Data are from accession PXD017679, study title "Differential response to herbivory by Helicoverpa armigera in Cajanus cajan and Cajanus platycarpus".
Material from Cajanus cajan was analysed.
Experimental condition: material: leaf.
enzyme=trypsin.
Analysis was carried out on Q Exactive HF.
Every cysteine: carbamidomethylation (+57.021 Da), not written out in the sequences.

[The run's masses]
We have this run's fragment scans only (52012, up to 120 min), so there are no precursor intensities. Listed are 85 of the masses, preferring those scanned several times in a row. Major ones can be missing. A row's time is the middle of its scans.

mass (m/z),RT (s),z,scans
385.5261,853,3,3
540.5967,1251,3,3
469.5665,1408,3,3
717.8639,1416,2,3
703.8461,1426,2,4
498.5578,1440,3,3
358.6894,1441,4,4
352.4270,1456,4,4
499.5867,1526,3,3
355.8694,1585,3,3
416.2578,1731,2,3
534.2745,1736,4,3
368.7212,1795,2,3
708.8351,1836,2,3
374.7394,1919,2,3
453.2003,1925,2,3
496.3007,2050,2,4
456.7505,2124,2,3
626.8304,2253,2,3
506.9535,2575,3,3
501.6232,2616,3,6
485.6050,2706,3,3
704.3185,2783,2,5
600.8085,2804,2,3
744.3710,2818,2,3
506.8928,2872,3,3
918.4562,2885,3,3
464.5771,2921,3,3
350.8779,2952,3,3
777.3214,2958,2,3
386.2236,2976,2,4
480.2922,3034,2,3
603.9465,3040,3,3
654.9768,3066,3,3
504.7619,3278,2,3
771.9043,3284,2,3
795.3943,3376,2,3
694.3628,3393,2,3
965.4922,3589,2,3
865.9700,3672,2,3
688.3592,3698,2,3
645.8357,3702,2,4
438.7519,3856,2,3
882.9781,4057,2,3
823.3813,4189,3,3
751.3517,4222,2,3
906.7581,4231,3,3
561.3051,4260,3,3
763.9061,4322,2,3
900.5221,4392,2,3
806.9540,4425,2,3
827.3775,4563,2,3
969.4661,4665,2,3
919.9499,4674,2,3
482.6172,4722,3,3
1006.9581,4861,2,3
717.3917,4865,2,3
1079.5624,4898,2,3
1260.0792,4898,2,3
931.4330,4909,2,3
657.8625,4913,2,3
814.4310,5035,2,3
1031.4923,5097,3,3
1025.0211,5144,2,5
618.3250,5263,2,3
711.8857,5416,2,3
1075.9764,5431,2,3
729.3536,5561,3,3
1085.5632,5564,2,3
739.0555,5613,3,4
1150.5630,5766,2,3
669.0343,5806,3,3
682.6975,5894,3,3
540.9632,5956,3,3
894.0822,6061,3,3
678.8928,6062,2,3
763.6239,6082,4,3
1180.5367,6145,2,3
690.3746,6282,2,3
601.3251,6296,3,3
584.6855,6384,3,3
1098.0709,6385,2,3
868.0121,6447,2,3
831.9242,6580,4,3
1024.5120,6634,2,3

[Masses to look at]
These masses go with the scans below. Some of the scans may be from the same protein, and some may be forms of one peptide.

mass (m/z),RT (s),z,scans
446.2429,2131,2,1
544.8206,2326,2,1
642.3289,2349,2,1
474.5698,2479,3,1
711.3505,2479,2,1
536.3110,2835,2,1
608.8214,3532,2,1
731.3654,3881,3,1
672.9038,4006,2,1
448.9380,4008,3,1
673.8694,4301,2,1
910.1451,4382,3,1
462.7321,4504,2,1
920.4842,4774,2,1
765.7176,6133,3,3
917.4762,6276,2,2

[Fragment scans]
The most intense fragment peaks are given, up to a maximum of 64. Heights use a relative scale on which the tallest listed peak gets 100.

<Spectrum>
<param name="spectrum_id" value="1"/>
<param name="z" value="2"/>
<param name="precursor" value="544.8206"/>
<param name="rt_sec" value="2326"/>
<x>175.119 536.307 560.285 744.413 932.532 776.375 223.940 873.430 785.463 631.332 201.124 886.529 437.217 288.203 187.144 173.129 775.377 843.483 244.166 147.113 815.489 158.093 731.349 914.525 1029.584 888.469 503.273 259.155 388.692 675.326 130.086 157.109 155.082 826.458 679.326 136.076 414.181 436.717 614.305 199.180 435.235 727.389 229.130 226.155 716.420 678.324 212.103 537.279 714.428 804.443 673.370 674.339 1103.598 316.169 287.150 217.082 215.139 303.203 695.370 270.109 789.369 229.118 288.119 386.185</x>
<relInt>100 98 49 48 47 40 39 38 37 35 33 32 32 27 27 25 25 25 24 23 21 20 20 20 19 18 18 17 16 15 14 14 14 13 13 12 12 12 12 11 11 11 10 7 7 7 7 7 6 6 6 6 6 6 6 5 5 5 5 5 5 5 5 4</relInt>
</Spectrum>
Assignment: RFAQQLVAR
Estimated probability: 99%
Next best: none
Protein: RRM domain-containing protein (KK1_038085, A0A151RD30)
Fragment ions: 157.11 is y1-H2O, 158.09 is y1-NH3, 175.12 is y1, 229.13 is y2-NH3, 287.15 is b2-NH3, 316.17 is b5++, 503.27 is b4, 536.31 is prec-NH3++, 614.31 is b5-NH3, 631.33 is b5, 714.43 is y6, 716.42 is a6, 727.39 is b6-NH3, 744.41 is b6, 785.46 is y7, 815.49 is a7, 826.46 is b7-NH3, 843.48 is b7, 886.53 is a8, 914.53 is b8, 932.53 is y8

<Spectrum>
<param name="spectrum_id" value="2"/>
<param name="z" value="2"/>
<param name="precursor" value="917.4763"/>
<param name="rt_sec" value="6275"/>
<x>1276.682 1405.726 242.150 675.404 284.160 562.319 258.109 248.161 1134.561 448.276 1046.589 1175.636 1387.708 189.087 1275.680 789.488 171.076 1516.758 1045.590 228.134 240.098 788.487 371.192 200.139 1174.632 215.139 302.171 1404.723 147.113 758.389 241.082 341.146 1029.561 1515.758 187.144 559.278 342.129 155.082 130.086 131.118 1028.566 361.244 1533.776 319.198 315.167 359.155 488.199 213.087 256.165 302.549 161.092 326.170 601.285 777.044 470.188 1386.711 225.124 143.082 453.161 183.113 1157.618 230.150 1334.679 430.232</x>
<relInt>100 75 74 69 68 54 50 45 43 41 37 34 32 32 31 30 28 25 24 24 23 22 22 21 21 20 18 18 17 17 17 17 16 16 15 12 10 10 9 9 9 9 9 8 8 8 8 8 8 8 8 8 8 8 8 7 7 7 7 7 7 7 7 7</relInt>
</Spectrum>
Assignment: STLQETEQEILNSLTK
Estimated probability: 99%
Next best: none
Protein: Uncharacterized protein (KK1_035679, A0A151RK16)
Fragment ions: 130.09 is y1-NH3, 147.11 is y1, 161.09 is a2, 171.08 is b2-H2O, 187.14 is TL-CO internal, 189.09 is b2, 200.14 is LN-CO internal, 215.14 is TL internal, 228.13 is LN internal, 230.15 is y2-H2O, 240.10 is QE-H2O internal, 242.15 is LQ internal, 248.16 is y2, 258.11 is QE internal, 284.16 is b3-H2O, 302.17 is b3, 315.17 is LNS internal, 341.15 is QET-H2O internal, 359.16 is QET internal, 361.24 is y3, 371.19 is LQE internal, 430.23 is b4, 448.28 is y4, 488.20 is QETE internal, 559.28 is b5, 562.32 is y5, 675.40 is y6, 788.49 is y7, 1028.57 is y9-NH3, 1045.59 is y9, 1174.63 is y10, 1275.68 is y11, 1386.71 is y12-H2O, 1387.71 is y12-NH3, 1404.72 is y12, 1515.76 is y13-NH3, 1516.76 is y13-NH3 13C

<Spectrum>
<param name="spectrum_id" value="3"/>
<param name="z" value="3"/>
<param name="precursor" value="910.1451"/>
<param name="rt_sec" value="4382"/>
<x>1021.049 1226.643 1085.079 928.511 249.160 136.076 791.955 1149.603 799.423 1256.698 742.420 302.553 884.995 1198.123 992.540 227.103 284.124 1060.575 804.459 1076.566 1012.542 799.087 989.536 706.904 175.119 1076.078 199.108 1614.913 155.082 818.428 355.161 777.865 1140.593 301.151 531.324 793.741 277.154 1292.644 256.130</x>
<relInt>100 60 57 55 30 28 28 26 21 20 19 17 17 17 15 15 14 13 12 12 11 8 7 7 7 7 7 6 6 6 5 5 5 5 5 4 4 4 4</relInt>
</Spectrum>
Assignment: unidentified

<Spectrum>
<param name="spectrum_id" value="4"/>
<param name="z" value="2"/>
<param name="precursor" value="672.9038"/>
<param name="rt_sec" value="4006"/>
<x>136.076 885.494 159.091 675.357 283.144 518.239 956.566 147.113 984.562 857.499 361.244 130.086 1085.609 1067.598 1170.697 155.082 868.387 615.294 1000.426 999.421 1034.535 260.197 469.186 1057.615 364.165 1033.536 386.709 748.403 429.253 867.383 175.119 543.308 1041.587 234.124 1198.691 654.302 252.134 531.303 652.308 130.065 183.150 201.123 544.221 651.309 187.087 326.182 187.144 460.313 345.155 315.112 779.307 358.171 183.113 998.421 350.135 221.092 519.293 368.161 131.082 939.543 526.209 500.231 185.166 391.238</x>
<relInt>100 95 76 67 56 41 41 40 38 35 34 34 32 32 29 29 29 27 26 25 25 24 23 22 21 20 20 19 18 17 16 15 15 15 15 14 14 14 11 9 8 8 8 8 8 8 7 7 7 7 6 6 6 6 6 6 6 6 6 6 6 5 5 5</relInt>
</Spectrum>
Assignment: RQVFSGPIVTLK
Estimated probability: 99%
Next best: none
Protein: 4-hydroxy-4-methyl-2-oxoglutarate aldolase (KK1_018755, A0A151TAW2)
Fragment ions: 130.09 is y1-NH3, 147.11 is y1, 260.20 is y2, 361.24 is y3, 386.71 is b7++, 460.31 is y4, 531.30 is b4, 543.31 is b10++, 675.36 is b6, 857.50 is a8, 885.49 is b8, 956.57 is a9, 984.56 is b9, 1057.62 is a10, 1067.60 is b10-H2O, 1085.61 is b10, 1170.70 is y11-H2O, 1198.69 is b11
Looks chimeric with: SAWMTDEEFAR/2 at m/z 671.79, with 175.12 is y1, 345.16 is b3, 651.31 is y5, 867.38 is y7, 998.42 is y8

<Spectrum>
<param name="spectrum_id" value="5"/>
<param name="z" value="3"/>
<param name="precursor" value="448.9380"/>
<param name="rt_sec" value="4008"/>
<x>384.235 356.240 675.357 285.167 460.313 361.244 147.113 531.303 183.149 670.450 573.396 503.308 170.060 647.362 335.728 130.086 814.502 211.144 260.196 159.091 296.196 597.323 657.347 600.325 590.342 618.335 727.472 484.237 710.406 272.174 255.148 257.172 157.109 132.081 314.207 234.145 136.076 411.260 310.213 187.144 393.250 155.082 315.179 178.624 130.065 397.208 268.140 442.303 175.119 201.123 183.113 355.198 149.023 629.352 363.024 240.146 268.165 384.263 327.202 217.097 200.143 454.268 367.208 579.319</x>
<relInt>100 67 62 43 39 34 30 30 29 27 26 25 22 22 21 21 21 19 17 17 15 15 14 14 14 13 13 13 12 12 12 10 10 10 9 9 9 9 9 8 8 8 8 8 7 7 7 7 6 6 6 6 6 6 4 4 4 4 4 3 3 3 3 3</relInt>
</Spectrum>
Same neutral mass as scan 4, in a different charge state and at about the same time. Shared peaks include scan 4's b4, b6, y1, y2, y3 and y4.
Assignment: RQVFSGPIVTLK
Estimated probability: 99%
Next best: none
Protein: 4-hydroxy-4-methyl-2-oxoglutarate aldolase (KK1_018755, A0A151TAW2)
Fragment ions: 130.09 is y1-NH3, 147.11 is y1, 155.08 is GP internal, 183.11 is VT-H2O internal, 183.15 is PI-CO internal, 201.12 is VT internal, 211.14 is PI internal, 257.17 is a2, 260.20 is y2, 268.14 is b2-NH3, 268.17 is GPI internal, 285.17 is b2, 296.20 is IVT-H2O internal, 310.21 is PIV internal, 314.21 is IVT internal, 335.73 is y6++, 355.20 is SGPI internal, 356.24 is a3, 361.24 is y3, 367.21 is b3-NH3, 384.24 is b3, 411.26 is PIVT internal, 442.30 is y4-H2O, 460.31 is y4, 503.31 is a4, 531.30 is b4, 573.40 is y5, 590.34 is a5, 600.33 is b5-H2O, 618.34 is b5, 647.36 is a6, 657.35 is b6-H2O, 670.45 is y6, 675.36 is b6, 727.47 is y7, 814.50 is y8

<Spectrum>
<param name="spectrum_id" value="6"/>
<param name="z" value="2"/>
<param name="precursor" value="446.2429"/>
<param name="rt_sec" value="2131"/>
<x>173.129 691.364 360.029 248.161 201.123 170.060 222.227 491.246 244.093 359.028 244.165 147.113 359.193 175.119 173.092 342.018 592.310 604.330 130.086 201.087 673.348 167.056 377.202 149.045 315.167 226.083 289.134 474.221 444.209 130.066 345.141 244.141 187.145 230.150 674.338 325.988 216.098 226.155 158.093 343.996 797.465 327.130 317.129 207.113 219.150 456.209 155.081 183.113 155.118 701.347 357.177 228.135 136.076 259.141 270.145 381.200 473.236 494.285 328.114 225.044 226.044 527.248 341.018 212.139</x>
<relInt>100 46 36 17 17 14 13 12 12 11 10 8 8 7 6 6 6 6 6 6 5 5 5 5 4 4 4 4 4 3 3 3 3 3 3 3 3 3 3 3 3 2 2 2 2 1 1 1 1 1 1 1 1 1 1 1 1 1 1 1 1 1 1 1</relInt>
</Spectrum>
Assignment: SLSLNETK
Estimated probability: 98%
Next best: none
Protein: Uncharacterized protein (KK1_035679, A0A151RK16)
Fragment ions: 130.09 is y1-NH3, 147.11 is y1, 173.13 is a2, 183.11 is b2-H2O, 201.12 is b2, 216.10 is NE-CO internal, 226.08 is NE-H2O internal, 228.14 is LN internal, 230.15 is y2-H2O, 244.09 is NE internal, 248.16 is y2, 270.15 is b3-H2O, 315.17 is SLN internal, 327.13 is NET-H2O internal, 345.14 is NET internal, 357.18 is LNE internal, 359.19 is y3-H2O, 377.20 is y3, 444.21 is SLNE internal, 473.24 is y4-H2O, 474.22 is y4-NH3, 491.25 is y4, 604.33 is y5, 673.35 is y6-H2O, 674.34 is y6-NH3, 691.36 is y6

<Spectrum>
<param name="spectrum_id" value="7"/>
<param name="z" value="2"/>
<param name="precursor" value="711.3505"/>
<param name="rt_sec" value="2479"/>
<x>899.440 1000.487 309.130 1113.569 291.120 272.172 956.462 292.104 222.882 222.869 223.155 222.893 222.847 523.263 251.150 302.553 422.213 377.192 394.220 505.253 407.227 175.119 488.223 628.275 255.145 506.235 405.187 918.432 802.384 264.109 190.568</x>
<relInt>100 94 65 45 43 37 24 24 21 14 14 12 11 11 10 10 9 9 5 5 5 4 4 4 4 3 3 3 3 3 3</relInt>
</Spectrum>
Assignment: GNHITPCIQEPR
Estimated probability: 99%
Next best: none
Protein: Uncharacterized protein (KK1_035679, A0A151RK16)
Fragment ions: 175.12 is y1, 223.16 is HI-CO internal, 251.15 is HI internal, 255.15 is y2-NH3, 272.17 is y2, 291.12 is b3-H2O, 292.10 is b3-NH3, 309.13 is b3, 394.22 is a4, 405.19 is b4-NH3, 422.21 is b4, 505.25 is b5-H2O, 506.24 is b5-NH3, 523.26 is b5, 628.28 is PCIQE internal, 802.38 is y6, 899.44 is y7, 1000.49 is y8, 1113.57 is y9

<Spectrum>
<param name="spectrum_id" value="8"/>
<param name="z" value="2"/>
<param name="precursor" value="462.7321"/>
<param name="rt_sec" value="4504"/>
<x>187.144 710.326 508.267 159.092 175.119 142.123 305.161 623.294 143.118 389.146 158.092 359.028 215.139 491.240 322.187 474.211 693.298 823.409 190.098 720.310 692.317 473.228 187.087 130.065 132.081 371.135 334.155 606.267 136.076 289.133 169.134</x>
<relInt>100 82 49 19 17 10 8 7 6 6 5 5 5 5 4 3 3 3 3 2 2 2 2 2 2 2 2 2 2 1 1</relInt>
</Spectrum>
Assignment: TISDWFR
Estimated probability: 99%
Next best: none
Protein: Uncharacterized protein (KK1_035679, A0A151RK16)
Fragment ions: 158.09 is y1-NH3, 159.09 is imm W, 175.12 is y1, 187.14 is a2, 215.14 is b2, 305.16 is y2-NH3, 322.19 is y2, 334.16 is WF internal, 371.14 is SDW-H2O internal, 389.15 is SDW internal, 491.24 is y3-NH3, 508.27 is y3, 606.27 is y4-NH3, 623.29 is y4, 692.32 is y5-H2O, 693.30 is y5-NH3, 710.33 is y5, 823.41 is y6

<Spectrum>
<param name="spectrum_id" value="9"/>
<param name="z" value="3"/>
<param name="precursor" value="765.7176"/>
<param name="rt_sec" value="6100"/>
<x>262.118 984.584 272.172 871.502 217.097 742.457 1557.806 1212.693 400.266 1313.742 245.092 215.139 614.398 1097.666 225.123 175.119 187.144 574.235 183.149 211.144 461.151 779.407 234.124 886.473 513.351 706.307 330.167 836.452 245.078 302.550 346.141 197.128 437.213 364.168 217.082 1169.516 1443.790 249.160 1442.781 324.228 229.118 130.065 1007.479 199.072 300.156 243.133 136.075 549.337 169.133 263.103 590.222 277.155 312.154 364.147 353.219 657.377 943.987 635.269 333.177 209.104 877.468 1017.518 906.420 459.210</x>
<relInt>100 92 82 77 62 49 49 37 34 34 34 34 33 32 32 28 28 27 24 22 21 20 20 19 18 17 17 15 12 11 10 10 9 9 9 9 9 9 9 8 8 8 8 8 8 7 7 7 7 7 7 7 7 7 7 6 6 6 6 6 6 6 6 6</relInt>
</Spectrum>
Assignment: FNFDTIDETDILEQTLKPR
Estimated probability: 90%
Next best: none
Protein: Uncharacterized protein (KK1_035679, A0A151RK16)
Fragment ions: 175.12 is y1, 187.14 is TI-CO internal, 197.13 is TI-H2O internal, 199.07 is DT-H2O internal, 215.14 is TI internal, 217.08 is DT internal, 225.12 is LE-H2O internal, 229.12 is ID internal, 234.12 is a2, 243.13 is LE internal, 245.08 is DE internal, 245.09 is b2-NH3, 262.12 is b2, 263.10 is FD internal, 272.17 is y2, 312.15 is DTI-H2O internal, 330.17 is DTI internal, 400.27 is y3, 459.21 is TIDE internal, 461.15 is DETD internal, 513.35 is y4, 549.34 is y9++, 614.40 is y5, 657.38 is y11++, 742.46 is y6, 779.41 is y13++, 871.50 is y7, 877.47 is y15-H2O++, 886.47 is y15++, 943.99 is y16++, 984.58 is y8, 1017.52 is y17++, 1097.67 is y9, 1212.69 is y10, 1313.74 is y11, 1442.78 is y12, 1443.79 is y12 13C, 1557.81 is y13

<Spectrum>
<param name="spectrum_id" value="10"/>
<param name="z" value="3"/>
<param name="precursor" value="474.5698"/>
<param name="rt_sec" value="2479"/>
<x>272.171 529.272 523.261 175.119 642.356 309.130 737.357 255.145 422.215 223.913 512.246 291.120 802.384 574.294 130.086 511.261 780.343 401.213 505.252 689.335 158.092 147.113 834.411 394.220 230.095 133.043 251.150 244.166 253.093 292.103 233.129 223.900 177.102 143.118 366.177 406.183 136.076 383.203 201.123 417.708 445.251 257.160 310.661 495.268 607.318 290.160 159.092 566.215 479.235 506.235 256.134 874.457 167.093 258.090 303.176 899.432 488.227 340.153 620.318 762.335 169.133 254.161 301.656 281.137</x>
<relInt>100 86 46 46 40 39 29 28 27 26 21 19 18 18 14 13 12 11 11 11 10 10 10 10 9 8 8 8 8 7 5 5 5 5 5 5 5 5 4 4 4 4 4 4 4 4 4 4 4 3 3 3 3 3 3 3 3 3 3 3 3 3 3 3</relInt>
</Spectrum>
The same neutral mass as scan 7, at another charge and at about the same time. Shared peaks include that scan's b3, b4, b5, y1, y2, y6 and y7.
Assignment: GNHITPCIQEPR
Estimated probability: 99%
Next best: none
Protein: Uncharacterized protein (KK1_035679, A0A151RK16)
Fragment ions: 133.04 is imm C(cam), 158.09 is y1-NH3, 175.12 is y1, 230.10 is PC-CO internal, 251.15 is HI internal, 254.16 is y2-H2O, 255.15 is y2-NH3, 256.13 is y4-H2O++, 258.09 is PC internal, 272.17 is y2, 281.14 is a3, 291.12 is b3-H2O, 292.10 is b3-NH3, 301.66 is b6-H2O++, 309.13 is b3, 310.66 is b6++, 383.20 is y3-H2O, 394.22 is a4, 401.21 is y3, 422.22 is b4, 495.27 is a5, 505.25 is b5-H2O, 506.24 is b5-NH3, 511.26 is y4-H2O, 512.25 is y4-NH3, 523.26 is b5, 529.27 is y4, 620.32 is b6, 642.36 is y5, 762.34 is b7-H2O, 780.34 is b7, 802.38 is y6, 899.43 is y7

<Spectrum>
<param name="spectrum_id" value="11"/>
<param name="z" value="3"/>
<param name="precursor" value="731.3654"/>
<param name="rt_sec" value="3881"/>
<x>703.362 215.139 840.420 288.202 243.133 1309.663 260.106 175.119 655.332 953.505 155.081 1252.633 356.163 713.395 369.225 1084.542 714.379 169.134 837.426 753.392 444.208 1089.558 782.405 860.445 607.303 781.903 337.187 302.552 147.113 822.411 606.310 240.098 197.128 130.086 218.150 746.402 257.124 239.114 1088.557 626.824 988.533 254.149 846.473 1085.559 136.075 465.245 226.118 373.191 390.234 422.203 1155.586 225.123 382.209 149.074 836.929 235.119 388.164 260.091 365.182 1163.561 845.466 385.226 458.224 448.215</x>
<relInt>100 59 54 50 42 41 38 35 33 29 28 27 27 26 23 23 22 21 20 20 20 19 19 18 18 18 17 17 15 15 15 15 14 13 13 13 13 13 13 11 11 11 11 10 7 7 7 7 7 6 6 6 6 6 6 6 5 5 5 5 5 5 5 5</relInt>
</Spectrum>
Assignment: ELMQQGPVGPAMIHPSETAAK
Estimated probability: 99%
Next best: none
Protein: Monosaccharide-sensing protein 2 (KK1_034035, A0A151RPG8)
Fragment ions: 130.09 is y1-NH3, 147.11 is y1, 155.08 is GP internal, 169.13 is PV-CO internal, 197.13 is PV internal, 215.14 is a2, 218.15 is y2, 225.12 is b2-H2O, 226.12 is GPA internal, 235.12 is HP internal, 243.13 is b2, 254.15 is GPV internal, 257.12 is QQ internal, 260.11 is MQ internal, 356.16 is b3-H2O, 373.19 is LMQ internal, 382.21 is QGPV internal, 388.16 is MQQ internal, 390.23 is y4, 606.31 is y6, 626.82 is y12++, 655.33 is y13++, 703.36 is y7, 753.39 is y15++, 781.90 is y16++, 782.41 is y16++ 13C, 822.41 is y8-H2O, 836.93 is y17-H2O++, 840.42 is y8, 953.51 is y9, 1084.54 is y10, 1155.59 is y11, 1252.63 is y12, 1309.66 is y13

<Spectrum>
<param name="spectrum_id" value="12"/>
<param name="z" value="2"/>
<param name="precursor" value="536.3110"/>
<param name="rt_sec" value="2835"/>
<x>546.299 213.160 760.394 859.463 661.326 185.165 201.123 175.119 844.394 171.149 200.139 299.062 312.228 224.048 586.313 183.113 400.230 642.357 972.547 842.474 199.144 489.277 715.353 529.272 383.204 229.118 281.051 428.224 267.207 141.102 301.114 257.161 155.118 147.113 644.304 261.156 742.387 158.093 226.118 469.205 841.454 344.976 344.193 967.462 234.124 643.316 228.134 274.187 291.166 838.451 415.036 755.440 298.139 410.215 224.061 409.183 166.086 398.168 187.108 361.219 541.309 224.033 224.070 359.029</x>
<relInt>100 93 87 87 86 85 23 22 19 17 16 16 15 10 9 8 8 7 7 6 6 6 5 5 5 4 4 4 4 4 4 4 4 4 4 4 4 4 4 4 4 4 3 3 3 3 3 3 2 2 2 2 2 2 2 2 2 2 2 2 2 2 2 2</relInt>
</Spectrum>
Assignment: VLVVDGGASVR
Estimated probability: 99%
Next best: none
Protein: 4-hydroxy-4-methyl-2-oxoglutarate aldolase (KK1_018755, A0A151TAW2)
Fragment ions: 158.09 is y1-NH3, 171.15 is VV-CO internal, 175.12 is y1, 185.17 is a2, 187.11 is SV internal, 199.14 is VV internal, 213.16 is b2, 257.16 is y2-NH3, 274.19 is y2, 301.11 is DGGA internal, 312.23 is b3, 344.19 is y3-NH3, 361.22 is y3, 489.28 is y5, 529.27 is y6-NH3, 546.30 is y6, 643.32 is y7-H2O, 644.30 is y7-NH3, 661.33 is y7, 742.39 is y8-H2O, 760.39 is y8, 841.45 is y9-H2O, 859.46 is y9, 972.55 is y10
Looks chimeric with: NIEEWPQR/2 at m/z 536.26, with 228.13 is b2, 400.23 is y3, 586.31 is y4, 715.35 is y5, 844.39 is y6

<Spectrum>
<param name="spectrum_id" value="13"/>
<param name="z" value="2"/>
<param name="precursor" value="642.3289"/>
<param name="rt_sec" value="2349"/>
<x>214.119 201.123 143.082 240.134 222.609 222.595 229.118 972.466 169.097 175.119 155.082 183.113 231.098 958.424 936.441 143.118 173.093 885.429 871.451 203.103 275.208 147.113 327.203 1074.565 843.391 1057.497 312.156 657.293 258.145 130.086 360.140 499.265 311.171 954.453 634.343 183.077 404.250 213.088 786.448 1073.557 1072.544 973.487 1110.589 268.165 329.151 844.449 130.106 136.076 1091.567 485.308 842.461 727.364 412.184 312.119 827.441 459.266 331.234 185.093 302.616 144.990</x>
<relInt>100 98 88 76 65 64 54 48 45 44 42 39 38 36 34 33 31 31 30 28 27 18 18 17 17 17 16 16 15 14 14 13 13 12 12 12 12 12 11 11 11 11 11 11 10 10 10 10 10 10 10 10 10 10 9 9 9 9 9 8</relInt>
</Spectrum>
Assignment: unknown

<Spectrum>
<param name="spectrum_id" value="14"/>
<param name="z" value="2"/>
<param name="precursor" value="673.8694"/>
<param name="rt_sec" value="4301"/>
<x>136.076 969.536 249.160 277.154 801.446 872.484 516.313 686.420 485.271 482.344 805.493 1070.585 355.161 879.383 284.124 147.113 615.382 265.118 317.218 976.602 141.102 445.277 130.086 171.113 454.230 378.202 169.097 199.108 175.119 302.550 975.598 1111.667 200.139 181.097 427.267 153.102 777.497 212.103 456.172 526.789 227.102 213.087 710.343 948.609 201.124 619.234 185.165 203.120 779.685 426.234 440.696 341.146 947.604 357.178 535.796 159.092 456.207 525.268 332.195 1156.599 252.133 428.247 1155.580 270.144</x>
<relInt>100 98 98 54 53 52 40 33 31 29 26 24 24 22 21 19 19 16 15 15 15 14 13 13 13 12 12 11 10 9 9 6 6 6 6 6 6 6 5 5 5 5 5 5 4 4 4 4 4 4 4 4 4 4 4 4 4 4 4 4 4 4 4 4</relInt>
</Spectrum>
Assignment: LYTPADAVAQGLK
Estimated probability: 99%
Next best: none
Protein: Uncharacterized protein (KK1_035679, A0A151RK16)
Fragment ions: 130.09 is y1-NH3, 136.08 is imm Y, 141.10 is PA-CO internal, 147.11 is y1, 169.10 is PA internal, 171.11 is AV internal, 181.10 is TP-H2O internal, 199.11 is TP internal, 249.16 is a2, 252.13 is TPA-H2O internal, 265.12 is YT internal, 270.14 is TPA internal, 277.15 is b2, 284.12 is PAD internal, 317.22 is y3, 355.16 is PADA internal, 357.18 is ADAV internal, 378.20 is b3, 427.27 is y4-H2O, 428.25 is y4-NH3, 445.28 is y4, 454.23 is PADAV internal, 485.27 is y10++, 516.31 is y5, 525.27 is PADAVA internal, 526.79 is y11-H2O++, 535.80 is y11++, 615.38 is y6, 686.42 is y7, 801.45 is y8, 872.48 is y9, 969.54 is y10, 1070.59 is y11

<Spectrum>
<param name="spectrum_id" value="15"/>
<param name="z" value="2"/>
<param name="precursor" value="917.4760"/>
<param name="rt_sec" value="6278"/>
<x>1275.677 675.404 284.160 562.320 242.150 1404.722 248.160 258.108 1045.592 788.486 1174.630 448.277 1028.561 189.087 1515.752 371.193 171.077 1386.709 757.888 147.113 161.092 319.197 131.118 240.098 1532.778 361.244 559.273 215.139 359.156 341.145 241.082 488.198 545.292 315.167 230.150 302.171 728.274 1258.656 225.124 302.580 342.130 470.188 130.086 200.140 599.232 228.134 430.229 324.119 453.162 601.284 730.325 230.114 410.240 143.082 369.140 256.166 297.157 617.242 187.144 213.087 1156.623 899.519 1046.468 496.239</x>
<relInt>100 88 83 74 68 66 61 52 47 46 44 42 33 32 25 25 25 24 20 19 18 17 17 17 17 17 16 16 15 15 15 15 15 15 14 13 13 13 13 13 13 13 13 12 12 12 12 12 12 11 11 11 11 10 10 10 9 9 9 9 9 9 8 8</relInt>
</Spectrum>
Same precursor as scan 2 and at about the same time. The peaks in common include that scan's y4, y5, y6, y7, y9, y10, y11 and y12.
Assignment: STLQETEQEILNSLTK
Estimated probability: 99%
Next best: none
Protein: Uncharacterized protein (KK1_035679, A0A151RK16)
Fragment ions: 130.09 is y1-NH3, 147.11 is y1, 161.09 is a2, 171.08 is b2-H2O, 187.14 is TL-CO internal, 189.09 is b2, 200.14 is LN-CO internal, 215.14 is TL internal, 228.13 is LN internal, 230.11 is QE-CO internal, 230.15 is y2-H2O, 240.10 is QE-H2O internal, 242.15 is LQ internal, 248.16 is y2, 258.11 is QE internal, 284.16 is b3-H2O, 297.16 is LNS-H2O internal, 302.17 is b3, 315.17 is LNS internal, 341.15 is QET-H2O internal, 359.16 is QET internal, 361.24 is y3, 371.19 is LQE internal, 430.23 is b4, 448.28 is y4, 488.20 is QETE internal, 545.29 is y5-NH3, 559.27 is b5, 562.32 is y5, 675.40 is y6, 757.89 is y13-H2O++, 788.49 is y7, 899.52 is y8-H2O, 1028.56 is y9-NH3, 1045.59 is y9, 1046.47 is b9, 1156.62 is y10-H2O, 1174.63 is y10, 1258.66 is y11-NH3, 1275.68 is y11, 1386.71 is y12-H2O, 1404.72 is y12, 1515.75 is y13-NH3, 1532.78 is y13

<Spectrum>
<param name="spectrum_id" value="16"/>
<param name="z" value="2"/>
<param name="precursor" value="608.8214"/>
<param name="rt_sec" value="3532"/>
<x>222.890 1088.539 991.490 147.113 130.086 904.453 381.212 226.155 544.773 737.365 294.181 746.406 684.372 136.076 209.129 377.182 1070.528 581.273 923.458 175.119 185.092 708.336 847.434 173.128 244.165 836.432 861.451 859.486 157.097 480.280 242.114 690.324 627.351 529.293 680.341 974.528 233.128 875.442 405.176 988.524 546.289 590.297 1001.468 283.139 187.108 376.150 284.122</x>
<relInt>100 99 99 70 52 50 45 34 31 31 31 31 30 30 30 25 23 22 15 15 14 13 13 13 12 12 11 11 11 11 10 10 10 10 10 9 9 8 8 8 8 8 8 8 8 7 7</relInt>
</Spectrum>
Assignment: KPSGYGFVSFK
Estimated probability: 99%
Next best: none
Protein: RRM domain-containing protein (KK1_038085, A0A151RD30)
Fragment ions: 130.09 is y1-NH3, 136.08 is imm Y, 147.11 is y1, 157.10 is PS-CO internal, 185.09 is PS internal, 187.11 is VS internal, 209.13 is b2-NH3, 226.16 is b2, 242.11 is PSG internal, 294.18 is y2, 381.21 is y3, 405.18 is PSGY internal, 480.28 is y4, 544.77 is y10++, 590.30 is b6, 627.35 is y5, 684.37 is y6, 737.37 is b7, 836.43 is b8, 847.43 is y7, 904.45 is y8, 923.46 is b9, 991.49 is y9, 1070.53 is b10, 1088.54 is y10

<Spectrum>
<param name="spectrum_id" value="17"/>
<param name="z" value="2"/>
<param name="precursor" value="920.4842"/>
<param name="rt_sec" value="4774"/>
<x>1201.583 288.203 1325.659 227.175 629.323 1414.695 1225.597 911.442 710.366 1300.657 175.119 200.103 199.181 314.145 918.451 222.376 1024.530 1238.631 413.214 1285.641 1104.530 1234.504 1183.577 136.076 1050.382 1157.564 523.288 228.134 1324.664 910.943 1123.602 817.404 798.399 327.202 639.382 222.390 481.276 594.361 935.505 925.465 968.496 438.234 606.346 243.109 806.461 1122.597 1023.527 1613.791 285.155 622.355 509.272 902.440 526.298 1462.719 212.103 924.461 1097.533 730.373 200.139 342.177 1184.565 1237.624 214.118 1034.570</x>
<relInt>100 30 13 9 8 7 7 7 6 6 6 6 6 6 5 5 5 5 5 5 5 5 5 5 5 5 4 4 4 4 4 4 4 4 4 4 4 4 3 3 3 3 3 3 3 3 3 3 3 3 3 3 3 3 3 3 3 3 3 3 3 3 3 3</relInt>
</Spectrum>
Assignment: LLAQNVPWTSTPEDIR
Estimated probability: 99%
Next best: none
Protein: RRM domain-containing protein (KK1_038085, A0A151RD30)
Fragment ions: 175.12 is y1, 199.18 is a2, 200.10 is AQ internal, 214.12 is NV internal, 227.18 is b2, 243.11 is QN internal, 288.20 is y2, 314.15 is AQN internal, 342.18 is QNV internal, 413.21 is AQNV internal, 523.29 is b5-NH3, 622.36 is b6-NH3, 629.32 is y5, 639.38 is b6, 730.37 is y6, 798.40 is y14-H2O++, 817.40 is y7, 918.45 is y8, 1104.53 is y9, 1183.58 is y10-H2O, 1184.57 is y10-NH3, 1201.58 is y10, 1300.66 is y11, 1414.70 is y12, 1613.79 is y14
Looks chimeric with: YTEHGMSEDLAYNNTVESITGTISK/3 at m/z 920.76, with 606.35 is y6, 806.46 is y8, 935.51 is y9, 1034.57 is y10, 1050.38 is b9, 1234.50 is b11

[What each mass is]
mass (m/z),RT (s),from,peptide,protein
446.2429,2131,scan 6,SLSLNETK,Uncharacterized protein (A0A151RK16)
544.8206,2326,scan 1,RFAQQLVAR,RRM domain-containing protein (A0A151RD30)
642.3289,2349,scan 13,unlabelled,-
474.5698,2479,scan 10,GNHITPCIQEPR,Uncharacterized protein (A0A151RK16)
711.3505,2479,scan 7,GNHITPCIQEPR,Uncharacterized protein (A0A151RK16)
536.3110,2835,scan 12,VLVVDGGASVR,4-hydroxy-4-methyl-2-oxoglutarate aldolase (A0A151TAW2)
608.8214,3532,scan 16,KPSGYGFVSFK,RRM domain-containing protein (A0A151RD30)
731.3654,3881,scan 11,ELMQQGPVGPAMIHPSETAAK,Monosaccharide-sensing protein 2 (A0A151RPG8)
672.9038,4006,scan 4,RQVFSGPIVTLK,4-hydroxy-4-methyl-2-oxoglutarate aldolase (A0A151TAW2)
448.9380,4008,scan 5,RQVFSGPIVTLK,4-hydroxy-4-methyl-2-oxoglutarate aldolase (A0A151TAW2)
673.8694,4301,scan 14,LYTPADAVAQGLK,Uncharacterized protein (A0A151RK16)
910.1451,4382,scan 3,unlabelled,-
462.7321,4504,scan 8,TISDWFR,Uncharacterized protein (A0A151RK16)
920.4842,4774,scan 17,LLAQNVPWTSTPEDIR,RRM domain-containing protein (A0A151RD30)
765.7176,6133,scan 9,FNFDTIDETDILEQTLKPR,Uncharacterized protein (A0A151RK16)
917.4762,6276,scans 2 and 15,STLQETEQEILNSLTK,Uncharacterized protein (A0A151RK16)

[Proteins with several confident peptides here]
- Scans 1, 16 and 17: 3 peptides of RRM domain-containing protein (KK1_038085, A0A151RD30). These scans cover residues 78-93, 210-220 and 249-257 of its 305 residues.
- Scans 2, 6, 7, 8, 9, 10, 14 and 15: 6 peptides of Uncharacterized protein (KK1_035679, A0A151RK16). These scans cover residues 212-227, 271-289, 304-315, 321-341 and 346-352 of its 356 residues.
- Scans 4, 5 and 12: 2 peptides of 4-hydroxy-4-methyl-2-oxoglutarate aldolase (KK1_018755, A0A151TAW2). These scans cover residues 35-46 and 66-76 of its 166 residues.